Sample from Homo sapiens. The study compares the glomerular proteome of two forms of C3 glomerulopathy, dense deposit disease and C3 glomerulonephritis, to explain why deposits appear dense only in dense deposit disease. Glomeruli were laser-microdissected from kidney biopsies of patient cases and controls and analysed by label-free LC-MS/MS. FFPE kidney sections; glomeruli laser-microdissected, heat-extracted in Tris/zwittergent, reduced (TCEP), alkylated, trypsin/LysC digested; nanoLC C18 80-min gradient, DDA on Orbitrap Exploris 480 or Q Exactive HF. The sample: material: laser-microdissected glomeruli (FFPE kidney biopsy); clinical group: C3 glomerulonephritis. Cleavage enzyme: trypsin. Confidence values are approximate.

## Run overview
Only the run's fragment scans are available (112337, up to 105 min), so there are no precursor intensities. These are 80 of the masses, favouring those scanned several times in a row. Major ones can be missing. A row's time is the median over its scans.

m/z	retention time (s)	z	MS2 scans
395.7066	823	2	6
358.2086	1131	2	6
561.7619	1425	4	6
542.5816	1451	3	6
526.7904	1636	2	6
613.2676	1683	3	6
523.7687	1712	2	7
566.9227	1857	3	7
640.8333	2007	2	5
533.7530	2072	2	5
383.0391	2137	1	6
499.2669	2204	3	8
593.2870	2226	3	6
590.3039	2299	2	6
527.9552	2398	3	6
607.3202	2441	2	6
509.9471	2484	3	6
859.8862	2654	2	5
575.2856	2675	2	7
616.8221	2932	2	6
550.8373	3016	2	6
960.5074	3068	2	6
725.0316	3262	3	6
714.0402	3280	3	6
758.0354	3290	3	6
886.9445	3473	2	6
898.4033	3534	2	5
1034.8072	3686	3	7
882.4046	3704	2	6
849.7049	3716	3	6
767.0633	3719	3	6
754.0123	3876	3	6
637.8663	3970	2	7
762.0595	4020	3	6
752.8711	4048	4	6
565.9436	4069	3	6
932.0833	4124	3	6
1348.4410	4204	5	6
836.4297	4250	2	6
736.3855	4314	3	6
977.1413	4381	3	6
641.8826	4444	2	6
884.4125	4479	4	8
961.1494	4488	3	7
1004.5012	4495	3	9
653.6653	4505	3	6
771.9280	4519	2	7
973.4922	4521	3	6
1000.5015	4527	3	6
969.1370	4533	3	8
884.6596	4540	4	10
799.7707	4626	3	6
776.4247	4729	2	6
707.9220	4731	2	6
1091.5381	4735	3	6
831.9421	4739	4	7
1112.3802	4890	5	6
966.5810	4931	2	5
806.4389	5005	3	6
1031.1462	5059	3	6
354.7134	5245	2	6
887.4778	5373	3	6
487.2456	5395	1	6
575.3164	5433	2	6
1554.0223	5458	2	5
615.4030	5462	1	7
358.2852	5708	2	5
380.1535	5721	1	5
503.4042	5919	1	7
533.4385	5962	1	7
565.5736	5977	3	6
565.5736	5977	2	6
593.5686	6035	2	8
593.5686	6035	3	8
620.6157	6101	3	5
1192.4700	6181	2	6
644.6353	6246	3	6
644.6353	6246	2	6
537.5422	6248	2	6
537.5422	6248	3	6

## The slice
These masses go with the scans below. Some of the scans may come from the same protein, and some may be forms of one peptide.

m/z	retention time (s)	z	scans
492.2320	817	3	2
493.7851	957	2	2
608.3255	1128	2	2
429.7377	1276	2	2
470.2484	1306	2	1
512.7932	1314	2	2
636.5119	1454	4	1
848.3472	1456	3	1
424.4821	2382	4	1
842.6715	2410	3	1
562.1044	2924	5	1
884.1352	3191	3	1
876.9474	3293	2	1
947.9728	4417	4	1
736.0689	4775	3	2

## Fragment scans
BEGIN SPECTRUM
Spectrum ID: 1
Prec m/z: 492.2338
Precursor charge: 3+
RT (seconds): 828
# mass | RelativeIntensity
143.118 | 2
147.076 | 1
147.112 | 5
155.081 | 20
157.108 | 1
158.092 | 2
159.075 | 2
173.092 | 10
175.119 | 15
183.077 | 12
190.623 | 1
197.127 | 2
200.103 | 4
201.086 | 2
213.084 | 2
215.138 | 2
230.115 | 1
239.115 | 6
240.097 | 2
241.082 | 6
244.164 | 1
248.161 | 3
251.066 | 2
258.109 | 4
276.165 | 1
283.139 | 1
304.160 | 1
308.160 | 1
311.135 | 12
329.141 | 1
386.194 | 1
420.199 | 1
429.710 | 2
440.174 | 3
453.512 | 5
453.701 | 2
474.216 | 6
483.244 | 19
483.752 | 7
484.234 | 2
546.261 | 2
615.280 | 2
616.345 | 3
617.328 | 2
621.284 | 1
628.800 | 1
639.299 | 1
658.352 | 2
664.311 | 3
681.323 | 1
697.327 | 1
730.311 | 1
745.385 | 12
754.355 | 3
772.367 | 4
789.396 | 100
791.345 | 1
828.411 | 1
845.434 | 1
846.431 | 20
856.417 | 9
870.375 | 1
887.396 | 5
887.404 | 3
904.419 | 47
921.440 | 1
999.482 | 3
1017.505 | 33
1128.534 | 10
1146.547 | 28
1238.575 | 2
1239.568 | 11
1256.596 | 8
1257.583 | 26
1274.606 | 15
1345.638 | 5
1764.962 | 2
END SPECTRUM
Plausible peptides:
1. EAQELN(deam)SRNQER (firm)
Protein: Laminin subunit alpha-5 (LAMA5, O15230)
Identified fragments: 157.11: y1-H2O, 158.09: y1-NH3, 173.09: a2, 175.12: y1, 183.08: b2-H2O, 200.10: int(AQ), 201.09: b2, 230.12: int(QE-CO), 240.10: int(QE-H2O), 258.11: int(QE), 304.16: y2, 311.14: b3-H2O, 329.14: b3, 386.19: y6-H2O++, 440.17: b4-H2O, 546.26: y4, 628.80: y10-H2O++, 664.31: y11-H2O++, 772.37: y6-NH3, 789.40: y6, 887.40: y7-NH3, 904.42: y7, 999.48: y8-H2O, 1017.51: y8, 1128.53: y9-H2O, 1146.55: y9, 1256.60: y10-H2O, 1257.58: y10-NH3, 1274.61: y10, 1345.64: y11

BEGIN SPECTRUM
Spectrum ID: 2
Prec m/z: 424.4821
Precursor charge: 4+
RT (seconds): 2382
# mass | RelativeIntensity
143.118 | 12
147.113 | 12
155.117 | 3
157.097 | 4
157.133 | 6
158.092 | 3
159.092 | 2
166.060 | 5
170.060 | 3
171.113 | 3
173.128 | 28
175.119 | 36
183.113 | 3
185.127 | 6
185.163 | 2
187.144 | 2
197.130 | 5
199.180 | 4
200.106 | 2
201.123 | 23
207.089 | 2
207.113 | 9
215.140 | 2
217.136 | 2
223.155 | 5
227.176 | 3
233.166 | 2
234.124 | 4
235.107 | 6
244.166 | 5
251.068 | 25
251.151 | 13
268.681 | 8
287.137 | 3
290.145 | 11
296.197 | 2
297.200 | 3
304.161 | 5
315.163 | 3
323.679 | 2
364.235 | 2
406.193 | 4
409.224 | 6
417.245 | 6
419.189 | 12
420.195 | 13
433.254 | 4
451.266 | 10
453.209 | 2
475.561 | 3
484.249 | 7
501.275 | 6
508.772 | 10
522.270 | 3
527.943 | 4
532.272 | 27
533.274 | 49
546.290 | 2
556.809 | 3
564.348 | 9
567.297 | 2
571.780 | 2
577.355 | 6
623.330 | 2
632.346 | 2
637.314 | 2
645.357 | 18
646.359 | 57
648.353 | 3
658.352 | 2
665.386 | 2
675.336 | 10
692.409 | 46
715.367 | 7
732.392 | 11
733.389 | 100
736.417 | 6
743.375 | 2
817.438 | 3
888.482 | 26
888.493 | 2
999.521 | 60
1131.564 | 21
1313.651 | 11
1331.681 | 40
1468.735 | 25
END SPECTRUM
Plausible peptides:
1. LLHSLDQAK(me)EELER (good)
Protein: Laminin subunit alpha-5 (LAMA5, O15230)
Identified fragments: 158.09: y1-NH3, 175.12: y1, 199.18: a2, 227.18: b2, 287.14: y2-NH3, 304.16: y2, 364.24: b3, 409.22: y6++, 417.25: y3, 433.25: b4-H2O, 451.27: b4, 453.21: int(HSLD), 508.77: y8++, 527.94: y13+++, 546.29: y4, 564.35: b5, 675.34: y5, 817.44: y6, 888.48: y7, 999.52: y8-NH3, 1131.56: y9, 1331.68: y11, 1468.74: y12

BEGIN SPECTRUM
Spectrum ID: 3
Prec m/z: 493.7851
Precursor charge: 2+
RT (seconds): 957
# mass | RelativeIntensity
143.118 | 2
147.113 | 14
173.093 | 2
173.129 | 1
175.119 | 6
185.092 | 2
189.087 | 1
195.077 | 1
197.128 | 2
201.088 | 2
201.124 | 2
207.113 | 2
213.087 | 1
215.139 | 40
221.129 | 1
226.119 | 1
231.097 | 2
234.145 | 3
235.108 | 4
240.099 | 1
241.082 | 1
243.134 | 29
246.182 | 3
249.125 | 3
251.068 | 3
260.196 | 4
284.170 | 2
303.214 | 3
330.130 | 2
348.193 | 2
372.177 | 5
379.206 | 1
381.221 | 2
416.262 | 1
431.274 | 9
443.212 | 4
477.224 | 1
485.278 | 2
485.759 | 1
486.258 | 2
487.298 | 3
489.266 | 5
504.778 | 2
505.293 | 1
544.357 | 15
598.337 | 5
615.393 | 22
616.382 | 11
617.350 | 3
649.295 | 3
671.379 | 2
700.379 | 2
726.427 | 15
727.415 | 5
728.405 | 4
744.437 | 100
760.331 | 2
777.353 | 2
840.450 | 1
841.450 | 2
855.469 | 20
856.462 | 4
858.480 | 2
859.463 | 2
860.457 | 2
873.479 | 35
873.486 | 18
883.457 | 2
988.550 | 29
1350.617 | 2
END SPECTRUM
Plausible peptides:
1. LEEALQRK (firm)
Protein: Laminin subunit alpha-5 (LAMA5, O15230)
Identified fragments: 147.11: y1, 173.09: int(EA-CO), 201.09: int(EA), 215.14: a2, 243.13: b2, 303.21: y2, 330.13: int(EEA), 372.18: b3, 431.27: y3, 443.21: b4, 544.36: y4, 615.39: y5, 726.43: y6-H2O, 727.42: y6-NH3, 744.44: y6, 840.45: b7, 855.47: y7-H2O, 873.48: y7

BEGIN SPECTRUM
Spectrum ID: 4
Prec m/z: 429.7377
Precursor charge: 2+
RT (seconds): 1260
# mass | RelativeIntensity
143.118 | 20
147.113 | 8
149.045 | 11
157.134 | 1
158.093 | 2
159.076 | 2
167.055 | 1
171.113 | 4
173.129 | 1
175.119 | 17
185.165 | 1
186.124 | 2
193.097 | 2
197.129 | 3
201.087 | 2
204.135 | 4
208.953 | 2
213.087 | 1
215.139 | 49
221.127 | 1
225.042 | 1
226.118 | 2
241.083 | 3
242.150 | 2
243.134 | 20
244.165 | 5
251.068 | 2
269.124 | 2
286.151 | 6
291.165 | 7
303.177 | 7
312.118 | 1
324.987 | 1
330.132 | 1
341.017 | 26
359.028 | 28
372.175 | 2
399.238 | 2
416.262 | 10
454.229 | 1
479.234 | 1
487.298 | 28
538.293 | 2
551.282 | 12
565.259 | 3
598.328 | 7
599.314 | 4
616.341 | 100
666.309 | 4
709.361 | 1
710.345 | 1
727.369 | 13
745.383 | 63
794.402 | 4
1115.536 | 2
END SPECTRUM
Compared with scan 3, the neutral mass is about 128.09 Da lighter. Shared peaks include that scan's b2 and b3. Shifted by that mass: scan 3's y2 to 175.12 (y1 here), y3 to 303.18 (y2 here), y4 to 416.26 (y3 here), y5 to 487.30 (y4 here), y6 to 616.34 (y5 here).
Plausible peptides:
1. LEEALQR (firm)
Protein: Laminin subunit alpha-5 (LAMA5, O15230) (or a close relative)
Identified fragments: 158.09: y1-NH3, 175.12: y1, 201.09: int(EA), 215.14: a2, 242.15: int(LQ), 243.13: b2, 286.15: y2-NH3, 303.18: y2, 312.12: int(EEA-H2O), 330.13: int(EEA), 372.18: b3, 399.24: y3-NH3, 416.26: y3, 487.30: y4, 598.33: y5-H2O, 599.31: y5-NH3, 616.34: y5, 727.37: y6-H2O, 745.38: y6
Further peaks fit a co-eluting peptide: AVTGYKDPYSGK, 3+, precursor 429.22. Ions: 147.11: y1, 171.11: b2, 204.14: y2, 291.17: y3, 454.23: y4, 551.28: y5, 666.31: y6, 794.40: y7, 1115.54: y10

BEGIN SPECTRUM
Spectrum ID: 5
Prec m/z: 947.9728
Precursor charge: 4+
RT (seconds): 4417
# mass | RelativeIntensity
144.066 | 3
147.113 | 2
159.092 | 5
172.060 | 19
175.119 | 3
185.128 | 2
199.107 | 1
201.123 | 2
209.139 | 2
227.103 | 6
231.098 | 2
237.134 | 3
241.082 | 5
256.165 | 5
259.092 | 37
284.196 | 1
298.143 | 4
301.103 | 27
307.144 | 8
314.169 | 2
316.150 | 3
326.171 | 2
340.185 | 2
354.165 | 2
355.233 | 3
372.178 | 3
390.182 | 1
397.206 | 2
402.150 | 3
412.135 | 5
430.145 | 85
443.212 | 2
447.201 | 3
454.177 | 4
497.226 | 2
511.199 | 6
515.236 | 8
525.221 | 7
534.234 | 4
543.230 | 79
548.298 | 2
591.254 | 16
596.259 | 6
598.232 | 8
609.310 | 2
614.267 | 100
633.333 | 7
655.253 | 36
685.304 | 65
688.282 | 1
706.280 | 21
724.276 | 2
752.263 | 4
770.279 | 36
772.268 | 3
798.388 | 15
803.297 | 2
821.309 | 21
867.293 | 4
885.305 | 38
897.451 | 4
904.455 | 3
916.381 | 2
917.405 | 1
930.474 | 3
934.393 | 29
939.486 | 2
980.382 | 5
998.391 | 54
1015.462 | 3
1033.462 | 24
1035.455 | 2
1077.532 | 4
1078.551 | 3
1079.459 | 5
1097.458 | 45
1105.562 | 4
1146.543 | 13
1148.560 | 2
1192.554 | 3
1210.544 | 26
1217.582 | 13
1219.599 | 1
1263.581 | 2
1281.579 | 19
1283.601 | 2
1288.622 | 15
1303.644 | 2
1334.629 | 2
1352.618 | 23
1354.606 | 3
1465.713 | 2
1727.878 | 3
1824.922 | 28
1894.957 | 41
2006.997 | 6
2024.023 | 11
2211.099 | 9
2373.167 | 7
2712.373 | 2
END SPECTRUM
Plausible peptides:
1. HVPEAVPEAFPELYWQAPPSYLGDRVSSYGGTLR (good)
Protein: Laminin subunit alpha-5 (LAMA5, O15230)
Identified fragments: 159.09: immonium W, 175.12: y1, 209.14: a2, 237.13: b2, 548.30: y10++, 633.33: b6, 904.46: y17-NH3++, 930.47: b9, 939.49: y9, 1077.53: b10, 1078.55: y10-NH3, 1105.56: y20++, 1303.64: b12, 1465.71: y26++, 1727.88: y16, 1824.92: y17, 2007.00: y19-NH3, 2024.02: y19, 2373.17: y21, 2712.37: y24

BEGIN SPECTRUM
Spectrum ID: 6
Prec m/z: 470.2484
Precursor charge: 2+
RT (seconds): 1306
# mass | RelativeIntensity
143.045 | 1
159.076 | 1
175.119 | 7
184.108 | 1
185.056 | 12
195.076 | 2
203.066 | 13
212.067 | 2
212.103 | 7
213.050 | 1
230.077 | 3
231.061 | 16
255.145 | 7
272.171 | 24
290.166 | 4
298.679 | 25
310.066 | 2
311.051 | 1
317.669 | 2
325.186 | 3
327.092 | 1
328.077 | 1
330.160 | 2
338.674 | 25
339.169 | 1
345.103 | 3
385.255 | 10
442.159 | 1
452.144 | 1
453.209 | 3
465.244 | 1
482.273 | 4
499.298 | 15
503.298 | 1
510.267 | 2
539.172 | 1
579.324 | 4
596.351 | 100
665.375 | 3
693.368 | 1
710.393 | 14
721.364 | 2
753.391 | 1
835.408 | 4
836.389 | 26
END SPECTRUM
Plausible peptides:
1. VSSYGGTLR (good)
Protein: Laminin subunit alpha-5 (LAMA5, O15230)
Identified fragments: 175.12: y1, 503.30: y5, 753.39: y7
Further peaks fit a co-eluting peptide: DDNPNLPR, 2+, precursor 470.73. Ions: 231.06: b2, 272.17: y2, 345.10: b3, 385.26: y3, 442.16: b4, 499.30: y4, 596.35: y5, 710.39: y6

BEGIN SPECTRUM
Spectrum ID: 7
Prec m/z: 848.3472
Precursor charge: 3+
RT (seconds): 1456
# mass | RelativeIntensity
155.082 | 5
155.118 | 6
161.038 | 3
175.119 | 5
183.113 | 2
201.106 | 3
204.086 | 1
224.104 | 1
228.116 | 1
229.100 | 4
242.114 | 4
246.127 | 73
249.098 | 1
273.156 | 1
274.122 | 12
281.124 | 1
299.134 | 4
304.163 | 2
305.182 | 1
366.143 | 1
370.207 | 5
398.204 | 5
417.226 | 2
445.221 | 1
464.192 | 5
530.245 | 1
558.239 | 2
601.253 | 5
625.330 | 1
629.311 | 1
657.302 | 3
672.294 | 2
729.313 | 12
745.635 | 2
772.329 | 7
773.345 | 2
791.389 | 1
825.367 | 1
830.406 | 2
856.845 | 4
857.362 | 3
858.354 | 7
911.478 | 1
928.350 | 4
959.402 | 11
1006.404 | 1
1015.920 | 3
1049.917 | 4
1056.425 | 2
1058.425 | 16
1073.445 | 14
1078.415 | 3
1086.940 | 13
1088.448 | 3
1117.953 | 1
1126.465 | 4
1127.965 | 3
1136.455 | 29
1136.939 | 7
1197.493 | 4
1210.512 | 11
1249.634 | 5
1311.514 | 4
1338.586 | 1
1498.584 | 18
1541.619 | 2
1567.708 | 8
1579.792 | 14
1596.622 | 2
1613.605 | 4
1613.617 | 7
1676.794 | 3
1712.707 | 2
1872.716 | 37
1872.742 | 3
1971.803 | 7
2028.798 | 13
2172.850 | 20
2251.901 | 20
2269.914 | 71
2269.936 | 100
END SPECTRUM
Plausible peptides:
1. C(cam)LPGSGVC(cam)VDC(cam)QHNTEGAHC(cam)ER (firm)
Protein: Laminin subunit alpha-5 (LAMA5, O15230)
Identified fragments: 155.08: int(PG), 175.12: y1, 224.10: int(PGS-H2O), 242.11: int(PGS), 246.13: a2, 274.12: b2, 299.13: int(PGSG), 304.16: y2, 398.20: int(PGSGV), 464.19: y3, 558.24: int(PGSGVC(cam)), 601.25: y4, 672.29: y5, 729.31: y6, 856.85: y14++, 858.35: y7, 928.35: y15-NH3++, 959.40: y8, 1006.40: y17-NH3++, 1049.92: y18-NH3++, 1056.43: y9-NH3, 1058.43: y18++, 1073.45: y9, 1078.42: y19-NH3++, 1086.94: y19++, 1126.47: y20-H2O++, 1210.51: y10, 1498.58: y12, 1613.62: y13, 1712.71: y14, 1872.72: y15, 1971.80: y16, 2028.80: y17, 2172.85: y19, 2251.90: y20-H2O, 2269.91: y20

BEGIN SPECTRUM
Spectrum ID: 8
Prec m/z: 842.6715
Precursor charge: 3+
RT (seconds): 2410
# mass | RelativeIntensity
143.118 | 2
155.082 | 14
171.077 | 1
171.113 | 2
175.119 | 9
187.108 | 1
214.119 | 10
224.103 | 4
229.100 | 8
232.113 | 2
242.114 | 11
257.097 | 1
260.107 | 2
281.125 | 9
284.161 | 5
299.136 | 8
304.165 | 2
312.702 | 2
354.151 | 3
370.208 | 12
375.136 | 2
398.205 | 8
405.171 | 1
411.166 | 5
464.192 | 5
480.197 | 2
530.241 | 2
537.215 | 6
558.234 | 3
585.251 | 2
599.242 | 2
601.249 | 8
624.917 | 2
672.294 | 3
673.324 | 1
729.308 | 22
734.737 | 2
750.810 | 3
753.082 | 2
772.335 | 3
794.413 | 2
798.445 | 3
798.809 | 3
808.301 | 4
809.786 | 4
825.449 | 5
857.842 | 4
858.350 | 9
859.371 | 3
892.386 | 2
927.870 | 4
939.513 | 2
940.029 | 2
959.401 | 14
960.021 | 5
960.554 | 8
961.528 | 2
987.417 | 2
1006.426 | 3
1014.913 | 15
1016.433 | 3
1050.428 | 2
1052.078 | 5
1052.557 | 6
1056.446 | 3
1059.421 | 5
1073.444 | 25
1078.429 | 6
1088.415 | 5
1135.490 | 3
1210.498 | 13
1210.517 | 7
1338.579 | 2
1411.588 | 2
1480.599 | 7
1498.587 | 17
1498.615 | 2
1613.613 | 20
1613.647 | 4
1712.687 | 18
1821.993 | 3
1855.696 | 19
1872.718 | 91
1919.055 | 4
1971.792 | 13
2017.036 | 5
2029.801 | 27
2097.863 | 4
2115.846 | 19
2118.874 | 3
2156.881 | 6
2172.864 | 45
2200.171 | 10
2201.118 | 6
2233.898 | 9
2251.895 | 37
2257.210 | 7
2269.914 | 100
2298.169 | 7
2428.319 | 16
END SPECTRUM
Compared with scan 7, this peptide measures about 17.03 Da lighter. Shared peaks include that scan's y10, y12, y13, y14, y15, y16, y19 and y20. Moved by the same mass: that scan's b2 to 257.10.
Plausible peptides:
1. C(pyrocam)LPGSGVC(cam)VDC(cam)QHNTEGAHC(cam)ER (fair)
Protein: Laminin subunit alpha-5 (LAMA5, O15230), if the peptide is right
Identified fragments: 155.08: int(PG), 175.12: y1, 224.10: int(PGS-H2O), 229.10: a2, 232.11: int(VC(cam)-CO), 242.11: int(PGS), 257.10: b2, 260.11: int(VC(cam)), 299.14: int(PGSG), 304.17: y2, 354.15: b3, 375.14: int(C(cam)VD), 398.21: int(PGSGV), 411.17: b4, 464.19: y3, 480.20: y8++, 537.22: y9++, 558.23: int(PGSGVC(cam)), 601.25: y4, 672.29: y5, 729.31: y6, 798.81: y13-NH3++, 858.35: y7, 927.87: b17++, 959.40: y8, 1014.91: y17++, 1073.44: y9, 1078.43: y19-NH3++, 1210.50: y10, 1338.58: y11, 1480.60: y12-H2O, 1498.59: y12, 1613.61: y13, 1712.69: y14, 1855.70: y15-NH3, 1872.72: y15, 1971.79: y16, 2097.86: y18-H2O, 2115.85: y18, 2172.86: y19, 2251.90: y20-H2O, 2269.91: y20

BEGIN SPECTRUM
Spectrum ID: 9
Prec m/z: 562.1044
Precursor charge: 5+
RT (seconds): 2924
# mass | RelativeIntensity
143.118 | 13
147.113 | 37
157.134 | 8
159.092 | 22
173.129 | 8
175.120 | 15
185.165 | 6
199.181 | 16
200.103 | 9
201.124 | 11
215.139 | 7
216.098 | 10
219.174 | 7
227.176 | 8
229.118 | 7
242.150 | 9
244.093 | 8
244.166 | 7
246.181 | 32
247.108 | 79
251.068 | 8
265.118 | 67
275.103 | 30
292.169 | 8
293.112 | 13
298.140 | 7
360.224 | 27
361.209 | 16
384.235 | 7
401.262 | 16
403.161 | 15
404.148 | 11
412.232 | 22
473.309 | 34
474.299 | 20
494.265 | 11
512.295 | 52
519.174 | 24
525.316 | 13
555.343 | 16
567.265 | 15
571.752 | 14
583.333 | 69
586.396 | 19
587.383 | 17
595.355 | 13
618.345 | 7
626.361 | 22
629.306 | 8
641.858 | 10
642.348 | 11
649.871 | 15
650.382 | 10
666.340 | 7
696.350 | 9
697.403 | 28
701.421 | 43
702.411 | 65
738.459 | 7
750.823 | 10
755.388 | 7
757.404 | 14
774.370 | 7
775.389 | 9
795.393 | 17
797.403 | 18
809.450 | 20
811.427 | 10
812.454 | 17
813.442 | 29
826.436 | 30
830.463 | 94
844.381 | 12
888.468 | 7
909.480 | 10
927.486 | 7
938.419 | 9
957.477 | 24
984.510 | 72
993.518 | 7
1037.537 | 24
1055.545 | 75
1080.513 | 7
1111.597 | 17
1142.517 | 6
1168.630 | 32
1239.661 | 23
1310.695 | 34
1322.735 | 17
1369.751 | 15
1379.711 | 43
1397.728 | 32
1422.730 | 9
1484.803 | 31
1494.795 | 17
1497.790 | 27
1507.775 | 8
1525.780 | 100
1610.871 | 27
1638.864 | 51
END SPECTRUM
Plausible peptides:
1. RLGGQAVGTRDQASQLLAGTEATLGHAK (firm)
Protein: Laminin subunit alpha-5 (LAMA5, O15230)
Identified fragments: 147.11: y1, 201.12: y2-NH3, 242.15: int(LAG), 292.17: b6++, 361.21: b8-H2O++, 384.24: b4, 412.23: y4, 512.30: b5, 525.32: y5, 583.33: b6, 626.36: y6, 697.40: y7, 811.43: b16-NH3++, 826.44: y8, 909.48: y9-H2O, 927.49: y9, 984.51: y10, 1037.54: y11-H2O, 1055.55: y11, 1111.60: b11, 1168.63: y12, 1239.66: b12, 1310.70: b13, 1379.71: b14-H2O, 1397.73: b14, 1497.79: a15, 1507.78: b15-H2O, 1525.78: b15, 1610.87: a16, 1638.86: b16

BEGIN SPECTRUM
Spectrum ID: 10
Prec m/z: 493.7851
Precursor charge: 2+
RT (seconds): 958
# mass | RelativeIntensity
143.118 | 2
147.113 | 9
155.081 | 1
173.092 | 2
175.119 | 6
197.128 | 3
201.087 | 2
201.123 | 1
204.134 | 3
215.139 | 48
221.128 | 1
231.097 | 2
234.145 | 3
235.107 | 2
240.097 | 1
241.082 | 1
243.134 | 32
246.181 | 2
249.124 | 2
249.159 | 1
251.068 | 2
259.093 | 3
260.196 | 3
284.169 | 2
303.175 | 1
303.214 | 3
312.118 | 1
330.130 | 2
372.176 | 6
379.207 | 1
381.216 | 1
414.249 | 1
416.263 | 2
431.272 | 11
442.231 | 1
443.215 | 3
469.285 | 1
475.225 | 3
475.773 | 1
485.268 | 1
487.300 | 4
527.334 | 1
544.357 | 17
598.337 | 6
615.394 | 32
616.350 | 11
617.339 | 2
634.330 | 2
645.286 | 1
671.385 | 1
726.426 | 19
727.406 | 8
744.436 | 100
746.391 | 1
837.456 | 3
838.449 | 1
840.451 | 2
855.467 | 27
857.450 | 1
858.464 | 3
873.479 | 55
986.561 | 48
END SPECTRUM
Same precursor as scan 3 and at about the same time. Shared peaks include scan 3's b7, y1, y2, y3, y4, y5, y6 and y7.
Plausible peptides:
1. LEEALQRK (firm)
Protein: Laminin subunit alpha-5 (LAMA5, O15230)
Identified fragments: 147.11: y1, 173.09: int(EA-CO), 201.09: int(EA), 215.14: a2, 231.10: int(EE-CO), 241.08: int(EE-H2O), 243.13: b2, 259.09: int(EE), 303.21: y2, 312.12: int(EEA-H2O), 330.13: int(EEA), 372.18: b3, 414.25: y3-NH3, 431.27: y3, 442.23: int(EALQ), 443.22: b4, 469.29: int(ALQR), 485.27: precursor-NH3++, 527.33: y4-NH3, 544.36: y4, 615.39: y5, 726.43: y6-H2O, 727.41: y6-NH3, 744.44: y6, 840.45: b7, 855.47: y7-H2O, 873.48: y7, 986.56: precursor

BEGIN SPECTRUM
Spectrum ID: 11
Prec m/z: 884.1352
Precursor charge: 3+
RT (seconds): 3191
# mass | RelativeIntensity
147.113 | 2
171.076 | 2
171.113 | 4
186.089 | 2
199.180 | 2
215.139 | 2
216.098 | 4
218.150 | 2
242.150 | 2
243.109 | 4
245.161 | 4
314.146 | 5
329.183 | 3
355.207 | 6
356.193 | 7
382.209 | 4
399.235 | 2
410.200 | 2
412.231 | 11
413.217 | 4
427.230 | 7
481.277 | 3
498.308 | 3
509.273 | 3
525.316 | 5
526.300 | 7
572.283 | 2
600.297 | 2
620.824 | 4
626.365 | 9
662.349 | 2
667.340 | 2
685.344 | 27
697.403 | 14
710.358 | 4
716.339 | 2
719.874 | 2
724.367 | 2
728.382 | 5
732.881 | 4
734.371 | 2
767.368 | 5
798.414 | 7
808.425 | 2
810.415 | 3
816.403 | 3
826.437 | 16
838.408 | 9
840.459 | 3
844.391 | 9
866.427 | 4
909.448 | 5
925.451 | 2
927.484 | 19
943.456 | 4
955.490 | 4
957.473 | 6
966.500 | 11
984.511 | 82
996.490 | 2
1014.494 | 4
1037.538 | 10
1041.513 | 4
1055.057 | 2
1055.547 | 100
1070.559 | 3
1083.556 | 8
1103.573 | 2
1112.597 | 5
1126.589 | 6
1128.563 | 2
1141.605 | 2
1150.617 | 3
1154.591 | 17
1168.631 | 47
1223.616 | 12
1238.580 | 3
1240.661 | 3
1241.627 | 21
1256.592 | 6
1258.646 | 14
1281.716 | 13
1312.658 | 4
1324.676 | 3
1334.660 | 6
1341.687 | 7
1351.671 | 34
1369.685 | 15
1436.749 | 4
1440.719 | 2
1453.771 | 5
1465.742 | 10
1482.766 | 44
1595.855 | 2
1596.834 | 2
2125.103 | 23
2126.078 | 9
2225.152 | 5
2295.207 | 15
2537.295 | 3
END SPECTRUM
Against scan 9, the neutral mass is about 156.10 Da lighter. The peaks in common include that scan's y5, y6, y7, y8, y9, y10, y11 and y12. Moved by the same mass: that scan's b5 to 356.19 (b4 here), b6 to 427.23 (b5 here), b11 to 955.49 (b10 here), b12 to 1083.56 (b11 here), b13 to 1154.59 (b12 here).
Plausible peptides:
1. LGGQAVGTRDQASQLLAGTEATLGHAK (firm)
Protein: Laminin subunit alpha-5 (LAMA5, O15230)
Identified fragments: 147.11: y1, 171.11: b2, 186.09: int(GQ), 215.14: int(TL), 216.10: int(SQ), 218.15: y2, 242.15: int(QL), 243.11: int(GGQ), 314.15: int(GGQA), 329.18: int(SQL), 355.21: y3, 356.19: b4, 399.24: a5, 410.20: b5-NH3, 412.23: y4, 427.23: b5, 509.27: b6-NH3, 525.32: y5, 526.30: b6, 626.37: y6, 667.34: b8-NH3, 685.34: b14++, 697.40: y7, 732.88: b15-H2O++, 808.43: y8-H2O, 826.44: y8, 840.46: b9, 927.48: y9, 955.49: b10, 966.50: y10-H2O, 984.51: y10, 1037.54: y11-H2O, 1055.55: y11, 1083.56: b11, 1103.57: y22-H2O++, 1112.60: y22++, 1126.59: a12, 1150.62: y12-H2O, 1154.59: b12, 1168.63: y12, 1223.62: b13-H2O, 1240.66: y25++, 1241.63: b13, 1281.72: y13, 1341.69: a14, 1351.67: b14-H2O, 1369.69: b14, 1465.74: b15-NH3, 1482.77: b15, 1595.86: b16, 2125.10: y21, 2126.08: b22, 2295.21: y23, 2537.30: y26

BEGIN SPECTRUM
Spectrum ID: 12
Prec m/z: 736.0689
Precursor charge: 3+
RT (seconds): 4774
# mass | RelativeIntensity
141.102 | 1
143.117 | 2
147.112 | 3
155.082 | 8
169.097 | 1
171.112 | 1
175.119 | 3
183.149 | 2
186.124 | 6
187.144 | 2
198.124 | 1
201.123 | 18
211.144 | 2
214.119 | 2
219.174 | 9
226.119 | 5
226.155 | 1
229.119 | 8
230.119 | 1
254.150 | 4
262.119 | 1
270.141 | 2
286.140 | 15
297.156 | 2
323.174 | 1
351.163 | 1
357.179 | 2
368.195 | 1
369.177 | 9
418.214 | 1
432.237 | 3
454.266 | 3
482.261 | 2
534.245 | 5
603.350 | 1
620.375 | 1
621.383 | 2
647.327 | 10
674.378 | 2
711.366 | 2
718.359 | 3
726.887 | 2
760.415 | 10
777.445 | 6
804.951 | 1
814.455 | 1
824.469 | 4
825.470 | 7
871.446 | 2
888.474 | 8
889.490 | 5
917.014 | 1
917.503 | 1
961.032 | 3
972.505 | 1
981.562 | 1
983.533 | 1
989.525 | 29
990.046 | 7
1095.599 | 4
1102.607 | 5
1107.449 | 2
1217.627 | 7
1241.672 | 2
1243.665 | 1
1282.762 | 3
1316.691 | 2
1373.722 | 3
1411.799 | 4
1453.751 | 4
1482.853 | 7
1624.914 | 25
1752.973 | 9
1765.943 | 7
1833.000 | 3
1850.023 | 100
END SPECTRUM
Plausible peptides:
1. DLGAPQAAAEAELAAAQRLLAR (good)
Protein: Laminin subunit alpha-5 (LAMA5, O15230)
Identified fragments: 141.10: int(AP-CO), 143.12: int(LG-CO), 169.10: int(AP), 171.11: int(LG), 175.12: y1, 198.12: int(PQ-CO), 201.12: a2, 214.12: int(AAA), 226.12: int(PQ), 229.12: b2, 286.14: b3, 297.16: int(APQ), 357.18: b4, 368.20: int(APQA), 777.45: y15++, 917.01: y18-NH3++, 961.03: y19++, 972.51: b20-NH3++, 1282.76: y12, 1411.80: y13, 1482.85: y14, 1624.91: y16, 1752.97: y17, 1833.00: y18-NH3, 1850.02: y18

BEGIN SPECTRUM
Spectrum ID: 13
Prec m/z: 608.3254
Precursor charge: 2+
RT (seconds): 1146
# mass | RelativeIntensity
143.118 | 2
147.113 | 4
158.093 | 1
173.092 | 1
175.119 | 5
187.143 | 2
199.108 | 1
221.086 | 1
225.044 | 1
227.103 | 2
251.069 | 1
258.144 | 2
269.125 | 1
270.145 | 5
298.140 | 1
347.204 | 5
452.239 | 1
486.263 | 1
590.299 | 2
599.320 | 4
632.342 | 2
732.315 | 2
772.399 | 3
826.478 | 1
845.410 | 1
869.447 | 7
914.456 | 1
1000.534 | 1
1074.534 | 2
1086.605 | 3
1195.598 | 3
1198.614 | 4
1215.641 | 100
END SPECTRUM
Plausible peptides:
1. EALNRAVDATR (good)
Protein: Laminin subunit alpha-5 (LAMA5, O15230)
Identified fragments: 158.09: y1-NH3, 173.09: a2, 175.12: y1, 347.20: y3, 599.32: precursor-H2O++, 632.34: y6, 869.45: b8, 1086.61: y10, 1215.64: precursor

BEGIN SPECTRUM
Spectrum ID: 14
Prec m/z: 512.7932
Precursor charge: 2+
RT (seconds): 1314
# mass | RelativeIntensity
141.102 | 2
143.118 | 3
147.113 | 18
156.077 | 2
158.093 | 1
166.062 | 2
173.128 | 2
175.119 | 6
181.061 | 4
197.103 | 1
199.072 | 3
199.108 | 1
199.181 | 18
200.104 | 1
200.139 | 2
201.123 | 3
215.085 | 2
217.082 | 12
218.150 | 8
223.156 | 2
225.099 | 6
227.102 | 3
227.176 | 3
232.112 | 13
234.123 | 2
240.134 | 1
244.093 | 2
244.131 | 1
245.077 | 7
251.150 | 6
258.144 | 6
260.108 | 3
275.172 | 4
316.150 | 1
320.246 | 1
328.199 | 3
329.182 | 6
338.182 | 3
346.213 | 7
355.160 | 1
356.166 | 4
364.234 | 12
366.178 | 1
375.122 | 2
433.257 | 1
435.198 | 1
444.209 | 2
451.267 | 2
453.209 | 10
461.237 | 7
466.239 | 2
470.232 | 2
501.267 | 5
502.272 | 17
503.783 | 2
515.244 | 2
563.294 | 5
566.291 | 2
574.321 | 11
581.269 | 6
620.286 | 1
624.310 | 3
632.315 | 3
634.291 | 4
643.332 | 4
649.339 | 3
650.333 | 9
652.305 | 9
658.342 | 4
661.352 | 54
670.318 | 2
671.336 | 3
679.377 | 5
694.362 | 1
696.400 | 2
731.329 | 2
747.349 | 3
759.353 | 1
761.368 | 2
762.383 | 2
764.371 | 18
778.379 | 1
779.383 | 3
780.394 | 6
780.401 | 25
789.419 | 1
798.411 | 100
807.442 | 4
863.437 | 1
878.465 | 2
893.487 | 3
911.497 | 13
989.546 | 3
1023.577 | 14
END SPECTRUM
Relative to scan 2, this peptide measures about 670.33 Da lighter. The peaks in common include scan 2's b2, b3 and b4. Moved by the same mass: scan 2's y6 to 147.11 (y1 here), y7 to 218.15 (y2 here), y9 to 461.24 (y4 here), y11 to 661.35 (y6 here), y12 to 798.41 (y7 here).
Plausible peptides:
1. LLHSLDQAK (firm)
Protein: Laminin subunit alpha-5 (LAMA5, O15230)
Identified fragments: 147.11: y1, 197.10: int(HS-CO), 199.18: a2, 200.10: int(QA), 200.14: y2-H2O, 201.12: y2-NH3, 218.15: y2, 223.16: int(LH-CO), 225.10: int(HS), 227.18: b2, 244.09: int(DQ), 251.15: int(LH), 316.15: int(SLD), 328.20: y3-H2O, 329.18: y3-NH3, 338.18: int(LHS), 346.21: y3, 364.23: b3, 433.26: b4-H2O, 444.21: y4-NH3, 451.27: b4, 453.21: int(HSLD), 461.24: y4, 503.78: precursor-H2O++, 574.32: y5, 661.35: y6, 679.38: b6, 780.40: y7-H2O, 789.42: b7-H2O, 798.41: y7, 807.44: b7, 893.49: y8-H2O, 911.50: y8

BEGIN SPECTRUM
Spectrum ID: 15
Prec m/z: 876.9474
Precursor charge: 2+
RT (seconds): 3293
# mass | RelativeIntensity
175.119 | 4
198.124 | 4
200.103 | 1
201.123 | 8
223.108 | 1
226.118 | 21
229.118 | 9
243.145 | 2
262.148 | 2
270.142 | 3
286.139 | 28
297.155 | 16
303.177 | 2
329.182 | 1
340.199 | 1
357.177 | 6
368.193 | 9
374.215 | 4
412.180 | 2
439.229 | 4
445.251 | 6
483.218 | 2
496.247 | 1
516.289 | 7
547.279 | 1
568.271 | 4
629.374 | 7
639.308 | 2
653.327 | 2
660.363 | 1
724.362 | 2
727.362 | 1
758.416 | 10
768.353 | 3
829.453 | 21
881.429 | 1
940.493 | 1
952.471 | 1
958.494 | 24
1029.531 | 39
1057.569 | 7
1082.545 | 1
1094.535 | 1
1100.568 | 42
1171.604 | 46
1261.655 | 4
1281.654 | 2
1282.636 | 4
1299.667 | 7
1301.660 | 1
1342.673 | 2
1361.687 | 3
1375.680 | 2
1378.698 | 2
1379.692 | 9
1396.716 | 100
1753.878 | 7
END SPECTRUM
Compared with scan 12, the neutral mass is about 453.30 Da lighter. Recurring here: scan 12's b2, b3, b4 and y1. Moved by the same mass: that scan's y12 to 829.45 (y8 here), y13 to 958.49 (y9 here), y14 to 1029.53 (y10 here), y16 to 1171.60 (y12 here), y17 to 1299.67 (y13 here).
Plausible peptides:
1. DLGAPQAAAEAELAAAQR (firm)
Protein: Laminin subunit alpha-5 (LAMA5, O15230)
Identified fragments: 175.12: y1, 198.12: int(PQ-CO), 200.10: int(QA), 201.12: a2, 226.12: int(PQ), 229.12: b2, 286.14: b3, 297.16: int(APQ), 303.18: y2, 329.18: a4, 357.18: b4, 368.19: int(APQA), 374.22: y3, 439.23: int(PQAAA), 445.25: y4, 516.29: y5, 568.27: int(PQAAAE), 629.37: y6, 653.33: b7, 724.36: b8, 758.42: y7, 829.45: y8, 958.49: y9, 1029.53: y10, 1100.57: y11, 1171.60: y12, 1281.65: y13-H2O, 1282.64: y13-NH3, 1299.67: y13, 1378.70: y14-H2O, 1396.72: y14

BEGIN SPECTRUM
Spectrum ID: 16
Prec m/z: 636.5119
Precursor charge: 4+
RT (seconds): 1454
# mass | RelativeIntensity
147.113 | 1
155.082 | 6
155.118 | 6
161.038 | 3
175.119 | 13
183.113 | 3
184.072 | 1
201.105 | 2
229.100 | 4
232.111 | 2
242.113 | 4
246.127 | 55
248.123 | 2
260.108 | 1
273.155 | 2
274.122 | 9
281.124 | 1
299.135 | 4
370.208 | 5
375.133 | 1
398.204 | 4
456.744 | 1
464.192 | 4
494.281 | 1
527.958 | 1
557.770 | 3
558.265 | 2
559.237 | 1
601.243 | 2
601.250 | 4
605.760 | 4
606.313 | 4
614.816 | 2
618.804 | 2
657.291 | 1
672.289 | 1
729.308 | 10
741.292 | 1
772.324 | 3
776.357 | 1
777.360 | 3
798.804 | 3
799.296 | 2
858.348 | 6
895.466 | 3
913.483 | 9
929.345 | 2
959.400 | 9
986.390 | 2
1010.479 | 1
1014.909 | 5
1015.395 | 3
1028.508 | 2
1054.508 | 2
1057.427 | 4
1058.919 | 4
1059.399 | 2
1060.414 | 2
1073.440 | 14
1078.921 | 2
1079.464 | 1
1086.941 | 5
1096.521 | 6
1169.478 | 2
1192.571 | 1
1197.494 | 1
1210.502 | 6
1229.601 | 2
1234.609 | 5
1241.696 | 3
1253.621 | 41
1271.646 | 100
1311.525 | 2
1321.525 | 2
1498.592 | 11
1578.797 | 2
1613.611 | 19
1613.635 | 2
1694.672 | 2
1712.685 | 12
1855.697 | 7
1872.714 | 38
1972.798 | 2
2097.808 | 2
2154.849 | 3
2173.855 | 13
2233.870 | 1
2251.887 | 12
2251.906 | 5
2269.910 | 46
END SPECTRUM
Same neutral mass as scan 7, in a different charge state and at about the same time. Recurring here: scan 7's y9, y10, y12, y13, y14, y15, y19++ and y20.
Plausible peptides:
1. C(cam)LPGSGVC(cam)VDC(cam)QHNTEGAHC(cam)ER (firm)
Protein: Laminin subunit alpha-5 (LAMA5, O15230)
Identified fragments: 155.08: int(PG), 175.12: y1, 232.11: int(VC(cam)-CO), 242.11: int(PGS), 246.13: a2, 260.11: int(VC(cam)), 274.12: b2, 299.14: int(PGSG), 375.13: int(C(cam)VD), 398.20: int(PGSGV), 464.19: y3, 601.25: y4, 605.76: y10++, 672.29: y5, 729.31: y6, 741.29: y12-NH3++, 798.80: y13-NH3++, 858.35: y7, 959.40: y8, 986.39: y16++, 1014.91: y17++, 1073.44: y9, 1086.94: y19++, 1210.50: y10, 1321.53: y11-NH3, 1498.59: y12, 1613.61: y13, 1694.67: y14-H2O, 1712.69: y14, 1855.70: y15-NH3, 1872.71: y15, 2097.81: y18-H2O, 2154.85: y19-H2O, 2251.91: y20-H2O, 2269.91: y20

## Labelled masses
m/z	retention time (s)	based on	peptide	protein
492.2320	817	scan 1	EAQELN(deam)SRNQER	LAMA5
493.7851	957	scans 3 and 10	LEEALQRK	LAMA5
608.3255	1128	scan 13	EALNRAVDATR	LAMA5
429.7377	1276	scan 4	LEEALQR	LAMA5 (or a close relative)
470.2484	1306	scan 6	VSSYGGTLR	LAMA5
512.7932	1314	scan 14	LLHSLDQAK	LAMA5
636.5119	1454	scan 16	C(cam)LPGSGVC(cam)VDC(cam)QHNTEGAHC(cam)ER	LAMA5
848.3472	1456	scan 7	C(cam)LPGSGVC(cam)VDC(cam)QHNTEGAHC(cam)ER	LAMA5
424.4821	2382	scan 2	LLHSLDQAK(me)EELER	LAMA5
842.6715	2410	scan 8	C(pyrocam)LPGSGVC(cam)VDC(cam)QHNTEGAHC(cam)ER (uncertain)	LAMA5, if the peptide is right
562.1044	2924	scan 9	RLGGQAVGTRDQASQLLAGTEATLGHAK	LAMA5
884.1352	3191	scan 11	LGGQAVGTRDQASQLLAGTEATLGHAK	LAMA5
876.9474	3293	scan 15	DLGAPQAAAEAELAAAQR	LAMA5
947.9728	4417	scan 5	HVPEAVPEAFPELYWQAPPSYLGDRVSSYGGTLR	LAMA5
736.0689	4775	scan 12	DLGAPQAAAEAELAAAQRLLAR	LAMA5

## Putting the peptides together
- Scans 1, 2, 3, 4, 5, 6, 7, 9, 10, 11, 12, 13, 14, 15 and 16: 13 peptides of Laminin subunit alpha-5 (LAMA5, O15230). These scans cover residues 1680-1713, 1873-1894, 2249-2276, 2330-2351, 2386-2416 and 2443-2456 of its 3695 residues. 1 of the peptides could also come from a close relative. Scan 8 may belong here too.